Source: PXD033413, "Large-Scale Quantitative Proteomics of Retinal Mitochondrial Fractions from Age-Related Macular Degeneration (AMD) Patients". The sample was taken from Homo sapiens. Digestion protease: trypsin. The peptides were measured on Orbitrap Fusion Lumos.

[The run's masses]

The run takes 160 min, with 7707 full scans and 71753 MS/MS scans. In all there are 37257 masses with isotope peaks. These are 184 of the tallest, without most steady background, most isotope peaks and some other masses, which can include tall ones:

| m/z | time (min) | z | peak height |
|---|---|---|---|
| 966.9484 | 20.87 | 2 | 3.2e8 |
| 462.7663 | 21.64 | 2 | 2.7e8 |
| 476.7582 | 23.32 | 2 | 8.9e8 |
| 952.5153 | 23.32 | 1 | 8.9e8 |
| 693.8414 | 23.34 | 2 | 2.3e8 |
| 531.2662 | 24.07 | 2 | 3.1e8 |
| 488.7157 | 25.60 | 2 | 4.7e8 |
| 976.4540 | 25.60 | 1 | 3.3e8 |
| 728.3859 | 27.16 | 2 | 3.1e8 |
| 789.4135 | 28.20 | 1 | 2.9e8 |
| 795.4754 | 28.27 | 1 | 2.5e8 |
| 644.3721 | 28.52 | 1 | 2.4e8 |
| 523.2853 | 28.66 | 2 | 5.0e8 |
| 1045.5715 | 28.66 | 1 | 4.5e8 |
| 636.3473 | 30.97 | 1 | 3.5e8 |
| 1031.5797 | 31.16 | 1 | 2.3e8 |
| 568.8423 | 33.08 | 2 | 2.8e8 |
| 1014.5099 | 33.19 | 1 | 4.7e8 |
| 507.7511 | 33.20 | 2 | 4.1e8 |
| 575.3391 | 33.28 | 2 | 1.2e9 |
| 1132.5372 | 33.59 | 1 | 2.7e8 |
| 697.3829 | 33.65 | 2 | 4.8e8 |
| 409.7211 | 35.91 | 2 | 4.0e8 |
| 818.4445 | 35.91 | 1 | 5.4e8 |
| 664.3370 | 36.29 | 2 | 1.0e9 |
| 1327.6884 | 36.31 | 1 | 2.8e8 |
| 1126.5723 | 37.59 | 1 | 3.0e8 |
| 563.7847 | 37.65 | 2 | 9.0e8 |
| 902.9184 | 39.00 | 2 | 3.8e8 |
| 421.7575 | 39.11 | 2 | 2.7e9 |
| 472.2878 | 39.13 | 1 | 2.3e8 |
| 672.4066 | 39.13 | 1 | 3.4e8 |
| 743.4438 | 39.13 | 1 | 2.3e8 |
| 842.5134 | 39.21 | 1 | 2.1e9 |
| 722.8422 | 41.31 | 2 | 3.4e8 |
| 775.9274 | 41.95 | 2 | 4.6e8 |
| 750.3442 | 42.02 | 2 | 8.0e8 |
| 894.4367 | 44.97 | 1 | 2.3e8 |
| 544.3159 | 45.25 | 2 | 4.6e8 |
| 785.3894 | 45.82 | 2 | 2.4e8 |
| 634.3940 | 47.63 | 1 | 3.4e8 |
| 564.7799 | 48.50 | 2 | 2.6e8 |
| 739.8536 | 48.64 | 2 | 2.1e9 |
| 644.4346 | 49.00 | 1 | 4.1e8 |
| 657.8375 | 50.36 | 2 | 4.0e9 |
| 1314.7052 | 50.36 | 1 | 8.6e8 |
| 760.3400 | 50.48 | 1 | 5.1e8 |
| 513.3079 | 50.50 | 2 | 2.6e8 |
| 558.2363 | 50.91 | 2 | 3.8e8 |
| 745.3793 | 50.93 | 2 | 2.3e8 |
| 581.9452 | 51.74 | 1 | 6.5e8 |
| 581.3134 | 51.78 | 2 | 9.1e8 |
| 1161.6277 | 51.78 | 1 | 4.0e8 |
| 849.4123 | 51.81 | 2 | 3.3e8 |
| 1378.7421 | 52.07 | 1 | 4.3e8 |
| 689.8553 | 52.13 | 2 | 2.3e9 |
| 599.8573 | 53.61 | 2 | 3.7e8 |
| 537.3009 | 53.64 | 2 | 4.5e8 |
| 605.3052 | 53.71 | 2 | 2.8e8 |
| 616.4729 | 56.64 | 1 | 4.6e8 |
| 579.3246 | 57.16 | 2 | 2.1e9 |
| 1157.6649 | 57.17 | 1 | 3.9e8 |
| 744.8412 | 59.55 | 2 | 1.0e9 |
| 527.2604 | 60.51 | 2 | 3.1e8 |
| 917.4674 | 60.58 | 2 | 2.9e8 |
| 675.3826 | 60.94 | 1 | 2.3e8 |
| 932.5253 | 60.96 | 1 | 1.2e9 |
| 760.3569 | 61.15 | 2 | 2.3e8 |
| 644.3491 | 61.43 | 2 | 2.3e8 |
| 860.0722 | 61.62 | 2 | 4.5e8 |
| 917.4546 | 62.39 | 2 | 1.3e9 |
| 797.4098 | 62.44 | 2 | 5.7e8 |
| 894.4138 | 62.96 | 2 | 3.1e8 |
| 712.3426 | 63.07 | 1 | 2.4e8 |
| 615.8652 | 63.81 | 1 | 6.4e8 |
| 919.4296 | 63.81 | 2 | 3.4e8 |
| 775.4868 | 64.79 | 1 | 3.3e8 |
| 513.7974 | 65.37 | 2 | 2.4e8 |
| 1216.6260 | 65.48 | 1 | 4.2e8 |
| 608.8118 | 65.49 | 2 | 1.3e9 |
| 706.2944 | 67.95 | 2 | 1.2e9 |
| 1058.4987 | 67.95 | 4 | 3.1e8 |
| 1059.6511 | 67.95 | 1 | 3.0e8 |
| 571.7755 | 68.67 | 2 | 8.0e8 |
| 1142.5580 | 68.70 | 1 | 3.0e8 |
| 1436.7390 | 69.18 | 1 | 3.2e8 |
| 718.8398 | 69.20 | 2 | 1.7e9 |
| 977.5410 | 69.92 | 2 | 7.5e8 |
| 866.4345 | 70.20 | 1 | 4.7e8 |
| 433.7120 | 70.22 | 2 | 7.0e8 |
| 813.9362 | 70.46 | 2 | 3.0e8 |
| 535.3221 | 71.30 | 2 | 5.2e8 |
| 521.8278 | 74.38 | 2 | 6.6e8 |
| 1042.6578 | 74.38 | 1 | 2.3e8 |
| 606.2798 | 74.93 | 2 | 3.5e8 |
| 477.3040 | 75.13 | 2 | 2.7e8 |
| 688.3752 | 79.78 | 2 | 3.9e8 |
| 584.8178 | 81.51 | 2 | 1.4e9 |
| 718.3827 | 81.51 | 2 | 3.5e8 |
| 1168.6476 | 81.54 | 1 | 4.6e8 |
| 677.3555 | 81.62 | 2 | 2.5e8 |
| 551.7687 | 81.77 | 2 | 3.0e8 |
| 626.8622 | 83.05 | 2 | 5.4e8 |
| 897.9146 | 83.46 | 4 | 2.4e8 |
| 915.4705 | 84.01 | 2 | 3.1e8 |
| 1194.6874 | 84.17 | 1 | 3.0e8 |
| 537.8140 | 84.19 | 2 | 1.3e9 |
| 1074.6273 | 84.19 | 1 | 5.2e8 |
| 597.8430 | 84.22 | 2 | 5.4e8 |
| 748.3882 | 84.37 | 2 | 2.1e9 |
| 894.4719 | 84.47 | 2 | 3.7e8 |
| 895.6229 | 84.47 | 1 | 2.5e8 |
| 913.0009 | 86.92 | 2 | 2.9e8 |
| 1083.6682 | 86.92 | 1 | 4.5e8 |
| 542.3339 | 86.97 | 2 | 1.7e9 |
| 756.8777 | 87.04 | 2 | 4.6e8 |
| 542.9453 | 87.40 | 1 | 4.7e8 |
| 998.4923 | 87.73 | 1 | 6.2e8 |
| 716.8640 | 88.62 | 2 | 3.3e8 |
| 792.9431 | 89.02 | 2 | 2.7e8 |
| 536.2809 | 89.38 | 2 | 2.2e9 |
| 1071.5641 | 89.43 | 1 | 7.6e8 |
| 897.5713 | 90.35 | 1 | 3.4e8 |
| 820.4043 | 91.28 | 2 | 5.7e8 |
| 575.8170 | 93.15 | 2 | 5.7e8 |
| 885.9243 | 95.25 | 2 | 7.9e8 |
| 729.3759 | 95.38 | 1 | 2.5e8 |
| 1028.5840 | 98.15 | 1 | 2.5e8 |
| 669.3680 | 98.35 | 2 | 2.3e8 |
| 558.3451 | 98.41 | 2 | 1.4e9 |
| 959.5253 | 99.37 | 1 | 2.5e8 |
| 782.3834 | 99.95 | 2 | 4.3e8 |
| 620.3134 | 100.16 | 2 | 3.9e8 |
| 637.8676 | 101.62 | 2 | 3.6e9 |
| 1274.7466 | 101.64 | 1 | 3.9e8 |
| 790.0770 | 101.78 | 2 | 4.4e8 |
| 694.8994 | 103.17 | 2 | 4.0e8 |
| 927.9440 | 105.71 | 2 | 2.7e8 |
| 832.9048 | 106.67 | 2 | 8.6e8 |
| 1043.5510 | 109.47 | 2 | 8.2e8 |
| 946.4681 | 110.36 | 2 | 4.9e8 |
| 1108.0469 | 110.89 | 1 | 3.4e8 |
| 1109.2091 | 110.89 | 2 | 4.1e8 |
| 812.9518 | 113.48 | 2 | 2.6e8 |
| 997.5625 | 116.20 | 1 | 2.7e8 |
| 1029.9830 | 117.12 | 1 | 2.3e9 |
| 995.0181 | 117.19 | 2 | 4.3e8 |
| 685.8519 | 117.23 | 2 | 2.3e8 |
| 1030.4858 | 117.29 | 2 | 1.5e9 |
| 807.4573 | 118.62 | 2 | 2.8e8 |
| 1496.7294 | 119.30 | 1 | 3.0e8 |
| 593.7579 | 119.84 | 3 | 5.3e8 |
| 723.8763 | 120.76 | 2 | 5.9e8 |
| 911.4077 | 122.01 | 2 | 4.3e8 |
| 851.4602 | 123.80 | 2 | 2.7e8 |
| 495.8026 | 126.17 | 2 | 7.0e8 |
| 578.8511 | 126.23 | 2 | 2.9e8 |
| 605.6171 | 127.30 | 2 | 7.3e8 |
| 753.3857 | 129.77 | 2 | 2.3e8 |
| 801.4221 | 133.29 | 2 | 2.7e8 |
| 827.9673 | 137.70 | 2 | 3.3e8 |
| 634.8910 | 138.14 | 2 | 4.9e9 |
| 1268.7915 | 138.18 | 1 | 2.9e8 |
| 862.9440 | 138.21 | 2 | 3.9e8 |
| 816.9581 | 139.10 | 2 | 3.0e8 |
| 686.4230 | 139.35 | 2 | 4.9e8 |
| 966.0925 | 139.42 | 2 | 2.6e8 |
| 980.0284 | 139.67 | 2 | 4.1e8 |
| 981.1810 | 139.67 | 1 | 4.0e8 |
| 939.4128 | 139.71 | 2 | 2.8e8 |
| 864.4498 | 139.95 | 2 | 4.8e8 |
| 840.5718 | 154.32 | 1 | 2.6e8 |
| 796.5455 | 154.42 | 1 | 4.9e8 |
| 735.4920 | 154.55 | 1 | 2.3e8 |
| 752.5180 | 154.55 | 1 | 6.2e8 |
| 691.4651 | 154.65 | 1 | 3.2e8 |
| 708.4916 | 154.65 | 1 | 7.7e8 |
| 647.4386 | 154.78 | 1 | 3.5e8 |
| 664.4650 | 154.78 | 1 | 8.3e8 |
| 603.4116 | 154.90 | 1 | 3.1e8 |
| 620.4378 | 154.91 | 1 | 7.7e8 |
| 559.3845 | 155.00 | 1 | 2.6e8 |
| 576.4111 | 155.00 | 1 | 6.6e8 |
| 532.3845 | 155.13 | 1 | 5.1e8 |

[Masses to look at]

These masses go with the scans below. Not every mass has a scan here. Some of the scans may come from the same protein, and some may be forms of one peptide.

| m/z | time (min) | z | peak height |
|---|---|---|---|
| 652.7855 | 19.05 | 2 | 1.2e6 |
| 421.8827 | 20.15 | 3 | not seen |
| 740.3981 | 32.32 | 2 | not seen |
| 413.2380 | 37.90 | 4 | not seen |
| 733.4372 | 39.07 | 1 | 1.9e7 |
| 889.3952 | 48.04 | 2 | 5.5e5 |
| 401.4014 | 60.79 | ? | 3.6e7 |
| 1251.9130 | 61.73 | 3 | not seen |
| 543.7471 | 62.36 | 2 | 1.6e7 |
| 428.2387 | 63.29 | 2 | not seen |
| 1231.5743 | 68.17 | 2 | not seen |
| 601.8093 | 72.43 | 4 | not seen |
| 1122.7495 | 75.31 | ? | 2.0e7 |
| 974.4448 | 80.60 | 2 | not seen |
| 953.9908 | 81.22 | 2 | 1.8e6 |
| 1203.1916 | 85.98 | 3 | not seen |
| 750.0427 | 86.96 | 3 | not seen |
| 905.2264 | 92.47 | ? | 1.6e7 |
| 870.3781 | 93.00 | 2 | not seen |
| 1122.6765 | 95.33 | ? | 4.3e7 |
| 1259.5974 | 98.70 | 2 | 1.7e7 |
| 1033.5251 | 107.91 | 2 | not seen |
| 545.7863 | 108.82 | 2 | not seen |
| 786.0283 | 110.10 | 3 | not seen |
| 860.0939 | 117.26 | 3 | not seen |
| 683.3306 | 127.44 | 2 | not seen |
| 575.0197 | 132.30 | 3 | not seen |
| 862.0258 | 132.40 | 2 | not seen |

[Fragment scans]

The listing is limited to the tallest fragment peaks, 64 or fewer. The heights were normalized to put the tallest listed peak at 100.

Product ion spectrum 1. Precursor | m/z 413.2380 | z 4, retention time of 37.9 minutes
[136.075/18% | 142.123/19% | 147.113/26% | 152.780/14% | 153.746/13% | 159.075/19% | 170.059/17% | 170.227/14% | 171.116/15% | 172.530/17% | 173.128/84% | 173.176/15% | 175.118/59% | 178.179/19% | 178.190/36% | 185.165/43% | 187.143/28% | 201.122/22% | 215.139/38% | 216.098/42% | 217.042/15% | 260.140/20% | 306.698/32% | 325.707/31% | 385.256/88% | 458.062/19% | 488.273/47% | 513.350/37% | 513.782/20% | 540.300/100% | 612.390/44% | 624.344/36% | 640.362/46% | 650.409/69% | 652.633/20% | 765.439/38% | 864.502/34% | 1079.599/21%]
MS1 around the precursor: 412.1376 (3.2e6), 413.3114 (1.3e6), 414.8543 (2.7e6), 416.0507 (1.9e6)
Annotation:
| m/z | ion |
|---|---|
| 175.118 | y1 |
| 385.256 | y3 |
| 513.350 | y4 |
| 650.409 | y5 |
| 325.707 | y5++ |
| 765.439 | y6 |
| 864.502 | y7 |
| 1079.599 | y9 |
| 540.300 | y9++ |
| 640.362 | y11++ |
| 215.139 | b2 |
| 488.273 | y8-NH3++ |
| 624.344 | b12-H2O++ |
| 187.143 | a2 |
| 159.075 | int TG |
| 173.128 | int SI-CO |
| 201.122 | int SI |
| 216.098 | int SQ |
Suggested sequence: LTGVSISQVN(deam)HKPLR - 99%
Protein: Flotillin-1 (FLOT1, O75955)

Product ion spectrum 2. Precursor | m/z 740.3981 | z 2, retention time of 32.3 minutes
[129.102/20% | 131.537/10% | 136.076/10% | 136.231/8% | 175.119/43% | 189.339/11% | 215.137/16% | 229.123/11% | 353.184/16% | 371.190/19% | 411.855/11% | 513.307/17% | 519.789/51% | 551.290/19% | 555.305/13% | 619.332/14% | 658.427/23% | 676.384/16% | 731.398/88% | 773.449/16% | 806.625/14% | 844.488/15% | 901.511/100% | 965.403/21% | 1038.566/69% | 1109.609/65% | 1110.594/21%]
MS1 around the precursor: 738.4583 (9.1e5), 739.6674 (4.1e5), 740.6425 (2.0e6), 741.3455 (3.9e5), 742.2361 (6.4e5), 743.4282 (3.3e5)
Annotation:
| m/z | ion |
|---|---|
| 175.119 | y1 |
| 658.427 | y5 |
| 773.449 | y6 |
| 844.488 | y7 |
| 901.511 | y8 |
| 1038.566 | y9 |
| 519.789 | y9++ |
| 1109.609 | y10 |
| 555.305 | y10++ |
| 619.332 | y11++ |
| 371.190 | b3 |
| 353.184 | b3-H2O |
| 215.137 | a2 |
| 731.398 | p-H2O++ |
Suggested sequence: ELQAHGADELLKR - 99%
Protein: Actin-related protein 2/3 complex subunit 2 (ARPC2, O15144)

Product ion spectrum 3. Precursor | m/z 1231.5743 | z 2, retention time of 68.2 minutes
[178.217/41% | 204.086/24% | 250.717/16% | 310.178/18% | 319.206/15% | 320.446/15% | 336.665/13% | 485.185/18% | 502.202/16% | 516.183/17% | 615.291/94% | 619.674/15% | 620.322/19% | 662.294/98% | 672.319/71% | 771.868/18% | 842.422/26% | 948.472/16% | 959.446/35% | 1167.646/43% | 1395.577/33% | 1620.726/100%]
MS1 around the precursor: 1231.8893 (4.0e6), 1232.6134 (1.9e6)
Annotation:
| m/z | ion |
|---|---|
| 662.294 | y6 |
| 1395.577 | y13 |
| 1620.726 | y15 |
| 502.202 | b5 |
| 615.291 | b6 |
| 842.422 | b8 |
| 485.185 | b5-NH3 |
| 516.183 | int PSC(cam)GN |
Suggested sequence: GGNC(cam)LLNIPKPDEAYSAPSC(cam)GNK - 60%
Protein: Disintegrin and metalloproteinase domain-containing protein 9 (ADAM9, Q13443), if the peptide is right

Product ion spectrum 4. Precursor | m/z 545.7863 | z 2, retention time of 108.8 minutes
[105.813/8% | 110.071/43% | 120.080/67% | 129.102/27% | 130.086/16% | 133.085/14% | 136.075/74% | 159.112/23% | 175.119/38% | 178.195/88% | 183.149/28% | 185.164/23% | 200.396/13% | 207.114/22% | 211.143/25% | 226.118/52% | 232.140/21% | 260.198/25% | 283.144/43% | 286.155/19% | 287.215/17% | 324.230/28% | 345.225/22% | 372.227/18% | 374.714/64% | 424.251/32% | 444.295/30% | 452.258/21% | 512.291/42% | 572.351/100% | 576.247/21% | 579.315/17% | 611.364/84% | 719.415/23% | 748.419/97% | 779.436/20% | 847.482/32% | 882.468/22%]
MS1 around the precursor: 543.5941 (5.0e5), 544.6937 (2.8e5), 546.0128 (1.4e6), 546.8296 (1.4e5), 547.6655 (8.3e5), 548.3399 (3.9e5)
Annotation:
| m/z | ion |
|---|---|
| 175.119 | y1 |
| 232.140 | y2 |
| 345.225 | y3 |
| 444.295 | y4 |
| 572.351 | y6 |
| 719.415 | y7 |
| 576.247 | b5 |
| 120.080 | immonium F |
| 136.075 | immonium Y |
Suggested sequence: (pyro)-QPYFGAVIGR - 99%
Protein: Galactose mutarotase (GALM, Q96C23)

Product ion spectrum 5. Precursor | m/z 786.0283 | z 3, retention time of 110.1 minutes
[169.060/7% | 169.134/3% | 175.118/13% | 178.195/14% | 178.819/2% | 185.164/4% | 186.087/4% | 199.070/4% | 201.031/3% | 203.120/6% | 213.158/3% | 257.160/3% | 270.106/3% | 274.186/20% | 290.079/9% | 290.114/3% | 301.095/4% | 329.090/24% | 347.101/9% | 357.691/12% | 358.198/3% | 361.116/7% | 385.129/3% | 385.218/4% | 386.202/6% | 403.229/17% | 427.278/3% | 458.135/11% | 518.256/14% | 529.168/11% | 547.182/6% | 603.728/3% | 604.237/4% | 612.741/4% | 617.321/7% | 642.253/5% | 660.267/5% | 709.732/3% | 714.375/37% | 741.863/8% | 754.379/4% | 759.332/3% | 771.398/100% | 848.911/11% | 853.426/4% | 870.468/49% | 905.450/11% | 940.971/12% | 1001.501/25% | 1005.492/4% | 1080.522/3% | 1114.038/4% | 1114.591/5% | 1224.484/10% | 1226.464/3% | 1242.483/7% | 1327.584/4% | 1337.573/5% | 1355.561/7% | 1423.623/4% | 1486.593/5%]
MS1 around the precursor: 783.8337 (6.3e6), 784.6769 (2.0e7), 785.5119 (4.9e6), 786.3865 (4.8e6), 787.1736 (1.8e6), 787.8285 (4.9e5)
Annotation:
| m/z | ion |
|---|---|
| 175.118 | y1 |
| 274.186 | y2 |
| 403.229 | y3 |
| 518.256 | y4 |
| 617.321 | y5 |
| 714.375 | y6 |
| 357.691 | y6++ |
| 771.398 | y7 |
| 386.202 | y7++ |
| 870.468 | y8 |
| 1001.501 | y9 |
| 1114.591 | y10 |
| 848.911 | y16++ |
| 905.450 | y17++ |
| 940.971 | y18++ |
| 1005.492 | y19++ |
| 347.101 | b3 |
| 547.182 | b5 |
| 660.267 | b6 |
| 759.332 | b7 |
| 1242.483 | b12 |
| 1355.561 | b13 |
| 257.160 | y2-NH3 |
| 385.218 | y3-H2O |
| 169.060 | b2-H2O |
| 329.090 | b3-H2O |
| 458.135 | b4-H2O |
| 529.168 | b5-H2O |
| 642.253 | b6-H2O |
| 1224.484 | b12-H2O |
| 1337.573 | b13-H2O |
| 1327.584 | a13 |
| 185.164 | int IV-CO |
| 213.158 | int IV |
| 290.079 | int C(cam)E |
| 361.116 | int C(cam)EA |
Suggested sequence: EGC(cam)EAIVDTGTSLMVGPVDEVR and a sodium ion in place of a proton (+21.982 Da), position not fixed by the fragments - 90%
Protein: Cathepsin D (CTSD, P07339)

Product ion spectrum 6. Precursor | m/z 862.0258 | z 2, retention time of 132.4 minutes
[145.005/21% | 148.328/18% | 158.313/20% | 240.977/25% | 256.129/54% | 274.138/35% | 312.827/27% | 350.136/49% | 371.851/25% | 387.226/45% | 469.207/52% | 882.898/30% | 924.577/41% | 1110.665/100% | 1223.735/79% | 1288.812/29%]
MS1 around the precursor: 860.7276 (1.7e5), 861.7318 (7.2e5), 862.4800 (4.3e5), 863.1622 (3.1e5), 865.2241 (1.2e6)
Annotation:
| m/z | ion |
|---|---|
| 924.577 | y8 |
| 1110.665 | y10 |
| 1223.735 | y11 |
| 274.138 | b3 |
| 387.226 | b4 |
| 256.129 | b3-H2O |
Suggested sequence: TTALLLSVSHLVLVTR - 90%
Protein: Transmembrane protein 98 (TMEM98, Q9Y2Y6)

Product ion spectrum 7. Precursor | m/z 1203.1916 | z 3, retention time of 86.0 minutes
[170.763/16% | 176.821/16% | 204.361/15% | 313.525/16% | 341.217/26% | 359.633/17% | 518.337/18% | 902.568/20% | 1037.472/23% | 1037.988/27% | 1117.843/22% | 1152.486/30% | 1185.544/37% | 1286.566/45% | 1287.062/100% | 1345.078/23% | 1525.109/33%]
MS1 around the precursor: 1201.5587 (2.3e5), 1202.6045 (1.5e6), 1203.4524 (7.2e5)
Annotation: none made
Suggested sequence: no reliable match

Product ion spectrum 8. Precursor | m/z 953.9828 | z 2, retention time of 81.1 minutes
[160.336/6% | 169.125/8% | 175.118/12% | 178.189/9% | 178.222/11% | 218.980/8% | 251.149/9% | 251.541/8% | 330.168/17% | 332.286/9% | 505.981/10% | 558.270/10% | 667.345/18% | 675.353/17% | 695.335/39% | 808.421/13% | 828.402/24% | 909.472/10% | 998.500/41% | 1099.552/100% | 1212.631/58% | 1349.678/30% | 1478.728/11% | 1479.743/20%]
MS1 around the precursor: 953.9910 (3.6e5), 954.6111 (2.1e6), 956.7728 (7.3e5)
Annotation:
| m/z | ion |
|---|---|
| 175.118 | y1 |
| 828.402 | y6 |
| 998.500 | y8 |
| 1099.552 | y9 |
| 1212.631 | y10 |
| 1349.678 | y11 |
| 675.353 | y11++ |
| 1478.728 | y12 |
| 330.168 | b3 |
| 558.270 | b5 |
| 695.335 | b6 |
| 808.421 | b7 |
| 909.472 | b8 |
| 667.345 | a6 |
| 251.149 | int HI |
Suggested sequence: ITDVEHITGLSFYQQR - 99%
Protein: Ectonucleotide pyrophosphatase/phosphodiesterase family member 1 (ENPP1, P22413)

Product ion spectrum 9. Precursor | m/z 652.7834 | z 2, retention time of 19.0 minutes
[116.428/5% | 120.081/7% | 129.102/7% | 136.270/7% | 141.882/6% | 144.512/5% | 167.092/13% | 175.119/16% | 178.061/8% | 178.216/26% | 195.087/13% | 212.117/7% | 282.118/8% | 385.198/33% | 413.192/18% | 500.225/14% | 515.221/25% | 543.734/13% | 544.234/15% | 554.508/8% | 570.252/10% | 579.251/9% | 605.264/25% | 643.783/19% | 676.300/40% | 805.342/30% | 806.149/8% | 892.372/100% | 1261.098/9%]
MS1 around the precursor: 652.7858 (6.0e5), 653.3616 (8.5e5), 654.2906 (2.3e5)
Annotation:
| m/z | ion |
|---|---|
| 175.119 | y1 |
| 605.264 | y7 |
| 676.300 | y8 |
| 805.342 | y9 |
| 892.372 | y10 |
| 515.221 | y11++ |
| 543.734 | y12++ |
| 579.251 | y13++ |
| 413.192 | b4 |
| 500.225 | b5 |
| 385.198 | a4 |
| 643.783 | p-H2O++ |
| 167.092 | int GH-CO |
| 195.087 | int GH |
| 282.118 | int GHS |
| 120.081 | immonium F |
| 544.234 | y12++ iso1 |
Suggested sequence: FAGHSEAGGGSGDR - 99%
Protein: Serine/threonine-protein kinase PAK 4 (PAK4, O96013)

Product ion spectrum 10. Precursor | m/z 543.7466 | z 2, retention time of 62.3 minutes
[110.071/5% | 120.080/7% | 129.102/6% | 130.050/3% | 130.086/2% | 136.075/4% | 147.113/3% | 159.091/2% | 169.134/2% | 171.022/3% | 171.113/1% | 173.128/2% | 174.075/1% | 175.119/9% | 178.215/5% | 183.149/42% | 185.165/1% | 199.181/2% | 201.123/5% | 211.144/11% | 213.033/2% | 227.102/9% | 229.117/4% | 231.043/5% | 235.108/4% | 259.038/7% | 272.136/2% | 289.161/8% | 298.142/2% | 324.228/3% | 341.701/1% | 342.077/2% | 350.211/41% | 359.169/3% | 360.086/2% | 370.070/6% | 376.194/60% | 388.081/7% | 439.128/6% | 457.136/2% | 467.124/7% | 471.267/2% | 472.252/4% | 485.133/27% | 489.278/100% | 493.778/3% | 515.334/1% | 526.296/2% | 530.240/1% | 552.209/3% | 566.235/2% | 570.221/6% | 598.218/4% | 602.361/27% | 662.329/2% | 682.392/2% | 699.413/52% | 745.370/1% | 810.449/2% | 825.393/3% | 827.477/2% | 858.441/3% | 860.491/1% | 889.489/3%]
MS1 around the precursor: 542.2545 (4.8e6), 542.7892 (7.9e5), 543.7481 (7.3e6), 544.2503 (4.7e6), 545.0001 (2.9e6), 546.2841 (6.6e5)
Annotation:
| m/z | ion |
|---|---|
| 175.119 | y1 |
| 289.161 | y2 |
| 376.194 | y3 |
| 489.278 | y4 |
| 602.361 | y5 |
| 699.413 | y6 |
| 350.211 | y6++ |
| 259.038 | b2 |
| 388.081 | b3 |
| 485.133 | b4 |
| 598.218 | b5 |
| 272.136 | y2-NH3 |
| 359.169 | y3-NH3 |
| 471.267 | y4-H2O |
| 682.392 | y6-NH3 |
| 341.701 | y6-NH3++ |
| 810.449 | y7-H2O |
| 370.070 | b3-H2O |
| 467.124 | b4-H2O |
| 231.043 | a2 |
| 360.086 | a3 |
| 457.136 | a4 |
| 570.221 | a5 |
| 173.128 | int LS-CO |
| 183.149 | int PI-CO |
| 201.123 | int LS |
| 211.144 | int PI |
| 227.102 | int EP |
| 324.228 | int PIL |
Suggested sequence: C(pyrocam)DEPILSNR - 70%
Protein: Phosphatidylethanolamine-binding protein 1 (PEBP1, P30086), if the peptide is right

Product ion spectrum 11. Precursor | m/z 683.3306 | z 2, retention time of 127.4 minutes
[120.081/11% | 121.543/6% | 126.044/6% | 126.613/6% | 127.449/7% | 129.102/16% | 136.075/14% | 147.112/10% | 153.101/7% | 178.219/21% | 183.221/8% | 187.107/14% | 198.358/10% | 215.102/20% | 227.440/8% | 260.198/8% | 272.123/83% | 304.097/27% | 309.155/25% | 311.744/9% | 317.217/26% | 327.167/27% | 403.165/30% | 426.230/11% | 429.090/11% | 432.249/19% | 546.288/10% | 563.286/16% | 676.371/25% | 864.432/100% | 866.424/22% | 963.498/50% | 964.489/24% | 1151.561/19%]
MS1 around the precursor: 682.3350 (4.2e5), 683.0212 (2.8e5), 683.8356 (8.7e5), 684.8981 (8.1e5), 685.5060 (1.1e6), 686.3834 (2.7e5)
Annotation:
| m/z | ion |
|---|---|
| 147.112 | y1 |
| 260.198 | y2 |
| 317.217 | y3 |
| 432.249 | y4 |
| 563.286 | y5 |
| 676.371 | y6 |
| 864.432 | y8 |
| 963.498 | y9 |
| 1151.561 | y11 |
| 215.102 | b2 |
| 272.123 | b3 |
| 403.165 | b4 |
| 129.102 | y1-H2O |
| 187.107 | a2 |
| 304.097 | int DGM |
Suggested sequence: VDGMVGMLMDGLK - 99%
Protein: Ectonucleotide pyrophosphatase/phosphodiesterase family member 1 (ENPP1, P22413)

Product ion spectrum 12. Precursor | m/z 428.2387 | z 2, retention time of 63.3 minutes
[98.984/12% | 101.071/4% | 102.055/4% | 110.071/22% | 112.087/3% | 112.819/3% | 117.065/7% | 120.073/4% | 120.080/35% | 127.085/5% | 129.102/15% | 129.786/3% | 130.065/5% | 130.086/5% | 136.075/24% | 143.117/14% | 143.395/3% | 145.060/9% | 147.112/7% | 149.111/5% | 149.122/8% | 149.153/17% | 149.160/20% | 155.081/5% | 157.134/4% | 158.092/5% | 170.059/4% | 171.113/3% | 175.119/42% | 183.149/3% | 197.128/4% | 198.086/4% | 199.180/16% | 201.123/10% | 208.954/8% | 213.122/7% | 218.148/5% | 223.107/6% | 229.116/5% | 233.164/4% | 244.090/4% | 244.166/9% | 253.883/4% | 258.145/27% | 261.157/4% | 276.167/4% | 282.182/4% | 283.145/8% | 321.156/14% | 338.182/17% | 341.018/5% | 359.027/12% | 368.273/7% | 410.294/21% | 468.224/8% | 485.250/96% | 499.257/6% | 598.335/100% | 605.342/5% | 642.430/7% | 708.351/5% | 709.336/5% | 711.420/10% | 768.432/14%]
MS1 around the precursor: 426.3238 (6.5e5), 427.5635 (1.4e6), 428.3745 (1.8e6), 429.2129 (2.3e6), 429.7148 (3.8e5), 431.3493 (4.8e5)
Annotation:
| m/z | ion |
|---|---|
| 175.119 | y1 |
| 338.182 | y2 |
| 485.250 | y3 |
| 598.335 | y4 |
| 711.420 | y5 |
| 768.432 | y6 |
| 145.060 | b2 |
| 258.145 | b3 |
| 158.092 | y1-NH3 |
| 321.156 | y2-NH3 |
| 468.224 | y3-NH3 |
| 117.065 | a2 |
| 143.117 | int GL-CO |
| 171.113 | int GL |
| 233.164 | int IF-CO |
| 261.157 | int IF |
| 112.087 | immonium R-NH3 |
| 120.080 | immonium F |
| 136.075 | immonium Y |
Suggested sequence: SGLIFYR - 99%
Protein: Serine hydroxymethyltransferase, mitochondrial (SHMT2, P34897)

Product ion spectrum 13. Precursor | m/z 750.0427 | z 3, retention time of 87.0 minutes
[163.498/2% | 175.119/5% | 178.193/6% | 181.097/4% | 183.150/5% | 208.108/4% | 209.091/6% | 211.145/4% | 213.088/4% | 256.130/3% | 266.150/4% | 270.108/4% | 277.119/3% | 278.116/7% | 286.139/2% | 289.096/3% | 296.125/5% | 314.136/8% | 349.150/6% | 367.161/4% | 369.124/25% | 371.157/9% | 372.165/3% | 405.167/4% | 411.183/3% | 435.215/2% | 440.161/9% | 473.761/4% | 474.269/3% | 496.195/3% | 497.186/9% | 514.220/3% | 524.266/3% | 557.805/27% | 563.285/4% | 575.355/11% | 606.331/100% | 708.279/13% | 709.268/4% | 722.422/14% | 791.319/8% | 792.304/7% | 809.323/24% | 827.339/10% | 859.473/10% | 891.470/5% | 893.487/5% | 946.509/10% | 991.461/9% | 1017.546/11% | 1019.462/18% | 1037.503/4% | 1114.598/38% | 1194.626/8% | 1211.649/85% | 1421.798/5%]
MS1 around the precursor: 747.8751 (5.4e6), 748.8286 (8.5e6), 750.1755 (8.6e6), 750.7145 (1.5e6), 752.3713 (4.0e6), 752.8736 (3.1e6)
Annotation:
| m/z | ion |
|---|---|
| 175.119 | y1 |
| 575.355 | y5 |
| 722.422 | y6 |
| 859.473 | y7 |
| 946.509 | y8 |
| 473.761 | y8++ |
| 1017.546 | y9 |
| 1114.598 | y10 |
| 557.805 | y10++ |
| 1211.649 | y11 |
| 606.331 | y11++ |
| 1421.798 | y13 |
| 827.339 | b8 |
| 1037.503 | b20++ |
| 1194.626 | y11-NH3 |
| 208.108 | b2-H2O |
| 209.091 | b2-NH3 |
| 369.124 | b3-NH3 |
| 440.161 | b4-NH3 |
| 496.195 | b5-H2O |
| 497.186 | b5-NH3 |
| 708.279 | b7-H2O |
| 709.268 | b7-NH3 |
| 809.323 | b8-H2O |
| 1019.462 | b10-H2O |
| 183.150 | int PI-CO |
| 211.145 | int PI |
| 213.088 | int PD |
| 256.130 | int PAS |
| 266.150 | int PPA |
| 270.108 | int GPD |
| 289.096 | int C(cam)AG |
| 296.125 | int PDT-H2O |
| 314.136 | int PDT |
| 371.157 | int GPDT |
| 372.165 | int SHF |
Suggested sequence: QPC(cam)AGPDTPIPPASHFSLSLR - 90%
Protein: Inositol polyphosphate 5-phosphatase K (INPP5K, Q9BT40)

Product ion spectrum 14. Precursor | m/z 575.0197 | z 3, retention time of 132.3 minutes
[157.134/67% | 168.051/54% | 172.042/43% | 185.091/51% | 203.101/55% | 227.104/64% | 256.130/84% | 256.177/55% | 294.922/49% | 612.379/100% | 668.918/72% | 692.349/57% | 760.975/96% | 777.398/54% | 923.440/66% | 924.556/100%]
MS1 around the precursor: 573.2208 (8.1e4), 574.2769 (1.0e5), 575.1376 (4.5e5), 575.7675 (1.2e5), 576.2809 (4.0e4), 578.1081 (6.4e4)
Annotation:
| m/z | ion |
|---|---|
| 924.556 | y8 |
| 612.379 | y11++ |
| 668.918 | y12++ |
| 760.975 | y14++ |
| 203.101 | b2 |
| 185.091 | b2-H2O |
| 256.130 | b3-H2O |
Suggested sequence: TTALLLSVSHLVLVTR - 90%
Protein: Transmembrane protein 98 (TMEM98, Q9Y2Y6)

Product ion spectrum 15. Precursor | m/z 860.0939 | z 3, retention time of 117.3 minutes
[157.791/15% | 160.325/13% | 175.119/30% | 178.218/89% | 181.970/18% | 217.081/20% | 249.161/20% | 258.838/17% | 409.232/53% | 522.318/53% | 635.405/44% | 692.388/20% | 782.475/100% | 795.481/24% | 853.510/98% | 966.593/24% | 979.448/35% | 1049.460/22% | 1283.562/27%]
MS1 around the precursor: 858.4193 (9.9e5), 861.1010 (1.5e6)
Annotation:
| m/z | ion |
|---|---|
| 175.119 | y1 |
| 409.232 | y3 |
| 522.318 | y4 |
| 635.405 | y5 |
| 782.475 | y6 |
| 853.510 | y7 |
| 966.593 | y8 |
| 217.081 | b2 |
| 1283.562 | b11 |
Suggested sequence: DTSQTPLHC(cam)ENLDTLAFILPHR - 90%
Protein: Ectonucleotide pyrophosphatase/phosphodiesterase family member 1 (ENPP1, P22413)

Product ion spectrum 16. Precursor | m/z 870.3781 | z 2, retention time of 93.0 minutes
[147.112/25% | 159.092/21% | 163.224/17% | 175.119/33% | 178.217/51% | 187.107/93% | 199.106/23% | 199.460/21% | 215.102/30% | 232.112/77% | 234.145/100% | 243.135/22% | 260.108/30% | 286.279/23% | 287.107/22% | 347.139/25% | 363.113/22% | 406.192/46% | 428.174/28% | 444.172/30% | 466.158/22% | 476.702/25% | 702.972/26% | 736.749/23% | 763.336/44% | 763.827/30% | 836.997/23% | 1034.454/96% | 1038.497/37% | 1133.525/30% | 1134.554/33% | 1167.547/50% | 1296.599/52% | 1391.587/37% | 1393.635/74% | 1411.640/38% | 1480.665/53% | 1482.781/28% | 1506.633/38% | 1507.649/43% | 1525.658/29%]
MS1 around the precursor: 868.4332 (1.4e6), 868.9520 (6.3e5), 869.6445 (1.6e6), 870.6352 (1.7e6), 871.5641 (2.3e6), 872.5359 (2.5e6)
Annotation:
| m/z | ion |
|---|---|
| 147.112 | y1 |
| 234.145 | y2 |
| 428.174 | y4 |
| 1034.454 | y9 |
| 1133.525 | y10 |
| 1296.599 | y11 |
| 1411.640 | y12 |
| 1525.658 | y13 |
| 763.336 | y13++ |
| 215.102 | b2 |
| 444.172 | b4 |
| 1506.633 | b13 |
| 1507.649 | y13-H2O |
| 187.107 | a2 |
| 159.092 | immonium W |
Suggested sequence: DVNDYVSYAWVGDSK + a sodium ion in place of a proton (+21.982 Da) (site open) - 90%
Protein: Inositol polyphosphate 5-phosphatase K (INPP5K, Q9BT40)

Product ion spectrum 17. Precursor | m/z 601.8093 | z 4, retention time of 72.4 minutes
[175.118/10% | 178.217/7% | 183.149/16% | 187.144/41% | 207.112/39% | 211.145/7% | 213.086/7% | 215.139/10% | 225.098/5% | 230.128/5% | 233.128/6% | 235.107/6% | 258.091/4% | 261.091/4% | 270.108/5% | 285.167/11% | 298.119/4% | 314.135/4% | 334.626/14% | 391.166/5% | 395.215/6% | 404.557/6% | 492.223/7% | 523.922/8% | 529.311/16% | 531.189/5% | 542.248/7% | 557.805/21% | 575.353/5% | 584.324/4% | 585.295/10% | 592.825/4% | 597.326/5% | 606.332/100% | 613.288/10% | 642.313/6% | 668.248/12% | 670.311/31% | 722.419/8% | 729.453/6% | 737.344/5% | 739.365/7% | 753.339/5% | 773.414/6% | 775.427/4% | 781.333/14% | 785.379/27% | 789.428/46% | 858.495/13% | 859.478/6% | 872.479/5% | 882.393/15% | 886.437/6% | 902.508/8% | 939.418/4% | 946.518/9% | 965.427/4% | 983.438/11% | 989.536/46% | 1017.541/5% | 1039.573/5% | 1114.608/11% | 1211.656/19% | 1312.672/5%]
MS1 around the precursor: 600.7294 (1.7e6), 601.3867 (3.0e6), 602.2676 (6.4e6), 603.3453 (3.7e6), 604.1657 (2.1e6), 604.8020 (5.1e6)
Relative to scan 13, this peptide measures about 156.10 Da heavier. Shared peaks include that scan's y6, y7, y8, y9, y10, y10++, y11 and y11++. Moved by the same mass: that scan's b8 to 983.438 (b9 here).
Annotation:
| m/z | ion |
|---|---|
| 175.118 | y1 |
| 575.353 | y5 |
| 722.419 | y6 |
| 859.478 | y7 |
| 946.518 | y8 |
| 1017.541 | y9 |
| 1114.608 | y10 |
| 557.805 | y10++ |
| 1211.656 | y11 |
| 606.332 | y11++ |
| 404.557 | y11+++ |
| 285.167 | b2 |
| 542.248 | b4 |
| 613.288 | b5 |
| 670.311 | b6 |
| 882.393 | b8 |
| 983.438 | b9 |
| 492.223 | b9++ |
| 597.326 | y11-H2O++ |
| 965.427 | b9-H2O |
| 585.295 | a5 |
| 642.313 | a6 |
| 270.108 | int GPD |
| 314.135 | int PDT |
Suggested sequence: RQPC(cam)AGPDTPIPPASHFSLSLR - 99%
Protein: Inositol polyphosphate 5-phosphatase K (INPP5K, Q9BT40)

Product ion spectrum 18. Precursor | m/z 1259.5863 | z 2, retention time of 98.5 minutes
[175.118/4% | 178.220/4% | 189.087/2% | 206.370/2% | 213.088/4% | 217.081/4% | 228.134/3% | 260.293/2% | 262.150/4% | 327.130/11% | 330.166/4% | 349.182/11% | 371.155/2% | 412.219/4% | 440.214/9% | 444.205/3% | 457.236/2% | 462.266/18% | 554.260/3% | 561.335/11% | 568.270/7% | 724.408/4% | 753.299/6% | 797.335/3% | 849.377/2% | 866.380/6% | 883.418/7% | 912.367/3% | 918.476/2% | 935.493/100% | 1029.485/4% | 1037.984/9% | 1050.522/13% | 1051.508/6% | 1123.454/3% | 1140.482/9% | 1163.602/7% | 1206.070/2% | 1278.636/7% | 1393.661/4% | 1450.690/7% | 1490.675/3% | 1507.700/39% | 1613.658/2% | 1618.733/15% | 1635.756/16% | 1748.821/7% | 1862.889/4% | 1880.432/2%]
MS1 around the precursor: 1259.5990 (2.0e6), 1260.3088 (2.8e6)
Annotation:
| m/z | ion |
|---|---|
| 175.118 | y1 |
| 262.150 | y2 |
| 349.182 | y3 |
| 462.266 | y4 |
| 561.335 | y5 |
| 724.408 | y6 |
| 935.493 | y8 |
| 1050.522 | y9 |
| 1163.602 | y10 |
| 1278.636 | y11 |
| 1393.661 | y12 |
| 1450.690 | y13 |
| 1507.700 | y14 |
| 1635.756 | y15 |
| 1748.821 | y16 |
| 1862.889 | y17 |
| 1037.984 | y19++ |
| 217.081 | b2 |
| 330.166 | b3 |
| 444.205 | b4 |
| 883.418 | b8 |
| 918.476 | y8-NH3 |
| 1490.675 | y14-NH3 |
| 1618.733 | y15-NH3 |
| 1029.485 | y19-NH3++ |
| 753.299 | b7-NH3 |
| 866.380 | b8-NH3 |
| 189.087 | a2 |
| 213.088 | int PD |
| 228.134 | int LN |
| 327.130 | int NPD |
| 440.214 | int DLNP |
| 568.270 | int PDNLQ |
Suggested sequence: TDLNPDNLQGGDDLDPNYVLSSR - 99%
Protein: Creatine kinase B-type (CKB, P12277)

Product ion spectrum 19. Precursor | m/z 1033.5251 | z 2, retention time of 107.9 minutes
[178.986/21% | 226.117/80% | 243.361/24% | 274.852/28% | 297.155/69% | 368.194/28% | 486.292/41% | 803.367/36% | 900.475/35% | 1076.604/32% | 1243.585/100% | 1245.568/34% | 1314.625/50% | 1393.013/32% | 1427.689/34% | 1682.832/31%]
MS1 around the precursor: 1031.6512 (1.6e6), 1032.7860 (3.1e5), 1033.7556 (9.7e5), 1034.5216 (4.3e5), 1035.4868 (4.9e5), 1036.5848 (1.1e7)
Annotation:
| m/z | ion |
|---|---|
| 486.292 | y4 |
| 900.475 | y8 |
| 1243.585 | y11 |
| 1314.625 | y12 |
| 1427.689 | y13 |
| 226.117 | b2 |
| 297.155 | b3 |
| 368.194 | b4 |
Suggested sequence: PQAAASLLAPMDVGEEPLEK - 90%
Protein: Ectonucleotide pyrophosphatase/phosphodiesterase family member 1 (ENPP1, P22413)

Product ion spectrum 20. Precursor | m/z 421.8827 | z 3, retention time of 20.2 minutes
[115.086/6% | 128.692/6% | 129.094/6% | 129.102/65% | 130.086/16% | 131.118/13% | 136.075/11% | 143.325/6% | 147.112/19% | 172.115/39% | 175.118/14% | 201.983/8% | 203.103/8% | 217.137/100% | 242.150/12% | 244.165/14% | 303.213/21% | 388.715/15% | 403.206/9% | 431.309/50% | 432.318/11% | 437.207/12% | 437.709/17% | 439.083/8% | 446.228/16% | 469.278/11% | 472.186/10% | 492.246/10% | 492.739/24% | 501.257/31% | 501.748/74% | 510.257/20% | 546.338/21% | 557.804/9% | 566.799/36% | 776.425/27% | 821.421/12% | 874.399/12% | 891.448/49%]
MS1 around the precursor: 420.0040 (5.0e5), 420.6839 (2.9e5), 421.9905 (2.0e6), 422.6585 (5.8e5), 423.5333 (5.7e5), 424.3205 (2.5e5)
Annotation:
| m/z | ion |
|---|---|
| 147.112 | y1 |
| 303.213 | y2 |
| 431.309 | y3 |
| 546.338 | y4 |
| 776.425 | y6 |
| 388.715 | y6++ |
| 891.448 | y7 |
| 446.228 | y7++ |
| 510.257 | y8++ |
| 566.799 | y9++ |
| 129.102 | y1-H2O |
| 130.086 | y1-NH3 |
| 501.257 | y8-H2O++ |
| 501.748 | y8-NH3++ |
| 217.137 | a2 |
| 242.150 | int LQ |
Suggested sequence: MLQDTEDKRK - 99%
Protein: Actin-binding protein WASF3 (WASF3, Q9UPY6) (or a close relative)

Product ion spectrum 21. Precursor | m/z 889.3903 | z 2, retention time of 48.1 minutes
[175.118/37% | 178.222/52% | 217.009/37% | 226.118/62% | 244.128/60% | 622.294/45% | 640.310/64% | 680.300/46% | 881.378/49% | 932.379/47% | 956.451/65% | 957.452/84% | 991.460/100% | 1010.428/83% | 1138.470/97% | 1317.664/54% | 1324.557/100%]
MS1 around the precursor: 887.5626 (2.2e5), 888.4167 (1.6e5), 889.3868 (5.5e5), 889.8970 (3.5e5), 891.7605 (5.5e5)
Annotation:
| m/z | ion |
|---|---|
| 175.118 | y1 |
| 881.378 | y8 |
| 1010.428 | y9 |
| 1138.470 | y10 |
| 1324.557 | y11 |
| 640.310 | b5 |
| 622.294 | b5-H2O |
| 244.128 | int DK |
Suggested sequence: (pyro)-QVDKWQEEYNGGEGR - 90%
Protein: Receptor-type tyrosine-protein phosphatase mu (PTPRM, P28827)

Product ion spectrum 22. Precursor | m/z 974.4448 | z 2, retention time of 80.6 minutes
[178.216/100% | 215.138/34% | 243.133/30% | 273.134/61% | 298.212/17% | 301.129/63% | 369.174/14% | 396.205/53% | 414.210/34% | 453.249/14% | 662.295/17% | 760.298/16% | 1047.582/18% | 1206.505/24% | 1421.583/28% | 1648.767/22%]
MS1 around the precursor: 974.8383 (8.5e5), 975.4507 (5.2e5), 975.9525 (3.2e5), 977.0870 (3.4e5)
Annotation:
| m/z | ion |
|---|---|
| 662.295 | y5 |
| 1206.505 | y9 |
| 1421.583 | y11 |
| 301.129 | b2 |
| 414.210 | b3 |
| 760.298 | y6-NH3 |
| 396.205 | b3-H2O |
| 273.134 | a2 |
Suggested sequence: HYLLSQGWWDEEQEK - 90%
Protein: 2-oxoisovalerate dehydrogenase subunit alpha, mitochondrial (BCKDHA, P12694)

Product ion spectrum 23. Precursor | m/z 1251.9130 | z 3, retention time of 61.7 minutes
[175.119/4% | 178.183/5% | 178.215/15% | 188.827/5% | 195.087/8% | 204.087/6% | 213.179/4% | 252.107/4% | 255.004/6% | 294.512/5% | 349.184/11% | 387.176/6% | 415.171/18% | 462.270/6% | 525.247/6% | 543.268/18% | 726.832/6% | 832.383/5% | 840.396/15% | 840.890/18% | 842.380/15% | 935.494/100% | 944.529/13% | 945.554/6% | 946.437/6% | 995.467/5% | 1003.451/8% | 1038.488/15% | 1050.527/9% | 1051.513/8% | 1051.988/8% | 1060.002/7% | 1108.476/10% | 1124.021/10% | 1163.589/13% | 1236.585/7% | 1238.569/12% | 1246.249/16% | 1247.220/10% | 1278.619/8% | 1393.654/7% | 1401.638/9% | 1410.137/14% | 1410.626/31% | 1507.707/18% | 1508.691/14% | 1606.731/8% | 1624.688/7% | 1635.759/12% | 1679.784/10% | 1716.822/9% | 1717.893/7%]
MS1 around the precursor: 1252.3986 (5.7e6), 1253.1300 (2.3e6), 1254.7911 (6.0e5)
Relative to scan 18, the neutral mass is about 1235.56 Da heavier. The peaks in common include scan 18's y4, y8, y9, y10, y11, y12, y14 and y15. Shifted by that mass: scan 18's b4 to 1679.784 (b15 here).
Annotation:
| m/z | ion |
|---|---|
| 175.119 | y1 |
| 349.184 | y3 |
| 462.270 | y4 |
| 935.494 | y8 |
| 1050.527 | y9 |
| 1163.589 | y10 |
| 1278.619 | y11 |
| 1393.654 | y12 |
| 1507.707 | y14 |
| 1635.759 | y15 |
| 195.087 | b2 |
| 252.107 | b3 |
| 415.171 | b4 |
| 543.268 | b5 |
| 842.380 | b8 |
| 1108.476 | b10 |
| 1236.585 | b11 |
| 726.832 | b13++ |
| 1679.784 | b15 |
| 840.396 | b15++ |
| 946.437 | b17++ |
| 1003.451 | b18++ |
| 1060.002 | b19++ |
| 1124.021 | b20++ |
| 1238.569 | b23++ |
| 1410.137 | b26++ |
| 525.247 | b5-H2O |
| 1401.638 | b26-NH3++ |
| 387.176 | a4 |
| 1246.249 | p-NH3+++ |
| 840.890 | b15++ iso1 |
Suggested sequence: HGGYKPSDEHKTDLNPDNLQGGDDLDPNYVLSSR - 99%
Protein: Creatine kinase B-type (CKB, P12277)

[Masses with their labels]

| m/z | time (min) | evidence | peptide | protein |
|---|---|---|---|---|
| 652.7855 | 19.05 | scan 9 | FAGHSEAGGGSGDR | PAK4 |
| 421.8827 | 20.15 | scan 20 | MLQDTEDKRK | WASF3 (or a close relative) |
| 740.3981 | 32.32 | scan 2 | ELQAHGADELLKR | ARPC2 |
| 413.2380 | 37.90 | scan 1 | LTGVSISQVN(deam)HKPLR | FLOT1 |
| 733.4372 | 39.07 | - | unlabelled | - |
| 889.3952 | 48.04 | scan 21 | (pyro)-QVDKWQEEYNGGEGR | PTPRM |
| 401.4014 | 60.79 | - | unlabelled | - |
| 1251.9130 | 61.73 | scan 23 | HGGYKPSDEHKTDLNPDNLQGGDDLDPNYVLSSR | CKB |
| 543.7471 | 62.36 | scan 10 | C(pyrocam)DEPILSNR (uncertain) | PEBP1, if the peptide is right |
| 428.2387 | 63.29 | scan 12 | SGLIFYR | SHMT2 |
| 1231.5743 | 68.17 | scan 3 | GGNC(cam)LLNIPKPDEAYSAPSC(cam)GNK (uncertain) | ADAM9, if the peptide is right |
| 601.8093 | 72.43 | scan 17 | RQPC(cam)AGPDTPIPPASHFSLSLR | INPP5K |
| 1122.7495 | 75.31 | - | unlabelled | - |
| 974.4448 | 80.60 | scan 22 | HYLLSQGWWDEEQEK | BCKDHA |
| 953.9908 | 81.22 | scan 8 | ITDVEHITGLSFYQQR | ENPP1 |
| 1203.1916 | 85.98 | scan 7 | unlabelled | - |
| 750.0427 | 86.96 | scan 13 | QPC(cam)AGPDTPIPPASHFSLSLR | INPP5K |
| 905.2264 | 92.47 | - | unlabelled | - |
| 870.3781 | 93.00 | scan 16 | DVNDYVSYAWVGDSK and a sodium ion in place of a proton (+21.982 Da), position not fixed by the fragments | INPP5K |
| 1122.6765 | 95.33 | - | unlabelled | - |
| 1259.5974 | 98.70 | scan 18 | TDLNPDNLQGGDDLDPNYVLSSR | CKB |
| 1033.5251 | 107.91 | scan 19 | PQAAASLLAPMDVGEEPLEK | ENPP1 |
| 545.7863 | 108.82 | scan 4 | (pyro)-QPYFGAVIGR | GALM |
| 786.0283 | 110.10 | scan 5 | EGC(cam)EAIVDTGTSLMVGPVDEVR and a sodium ion in place of a proton (+21.982 Da), position not fixed by the fragments | CTSD |
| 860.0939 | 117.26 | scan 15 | DTSQTPLHC(cam)ENLDTLAFILPHR | ENPP1 |
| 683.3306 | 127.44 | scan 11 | VDGMVGMLMDGLK | ENPP1 |
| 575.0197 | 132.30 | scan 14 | TTALLLSVSHLVLVTR | TMEM98 |
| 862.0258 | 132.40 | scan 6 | TTALLLSVSHLVLVTR | TMEM98 |

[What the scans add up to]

- Scans 8, 11, 15 and 19: 4 peptides of Ectonucleotide pyrophosphatase/phosphodiesterase family member 1 (ENPP1, P22413). These scans cover residues 43-62, 396-408, 840-861 and 889-904 of its 925 residues.
- Scans 13, 16 and 17: 3 peptides of Inositol polyphosphate 5-phosphatase K (INPP5K, Q9BT40). These scans cover residues 277-298 and 372-386 of its 448 residues.
- Scans 18 and 23: 2 peptides of Creatine kinase B-type (CKB, P12277). These scans cover residues 97-130 of its 381 residues.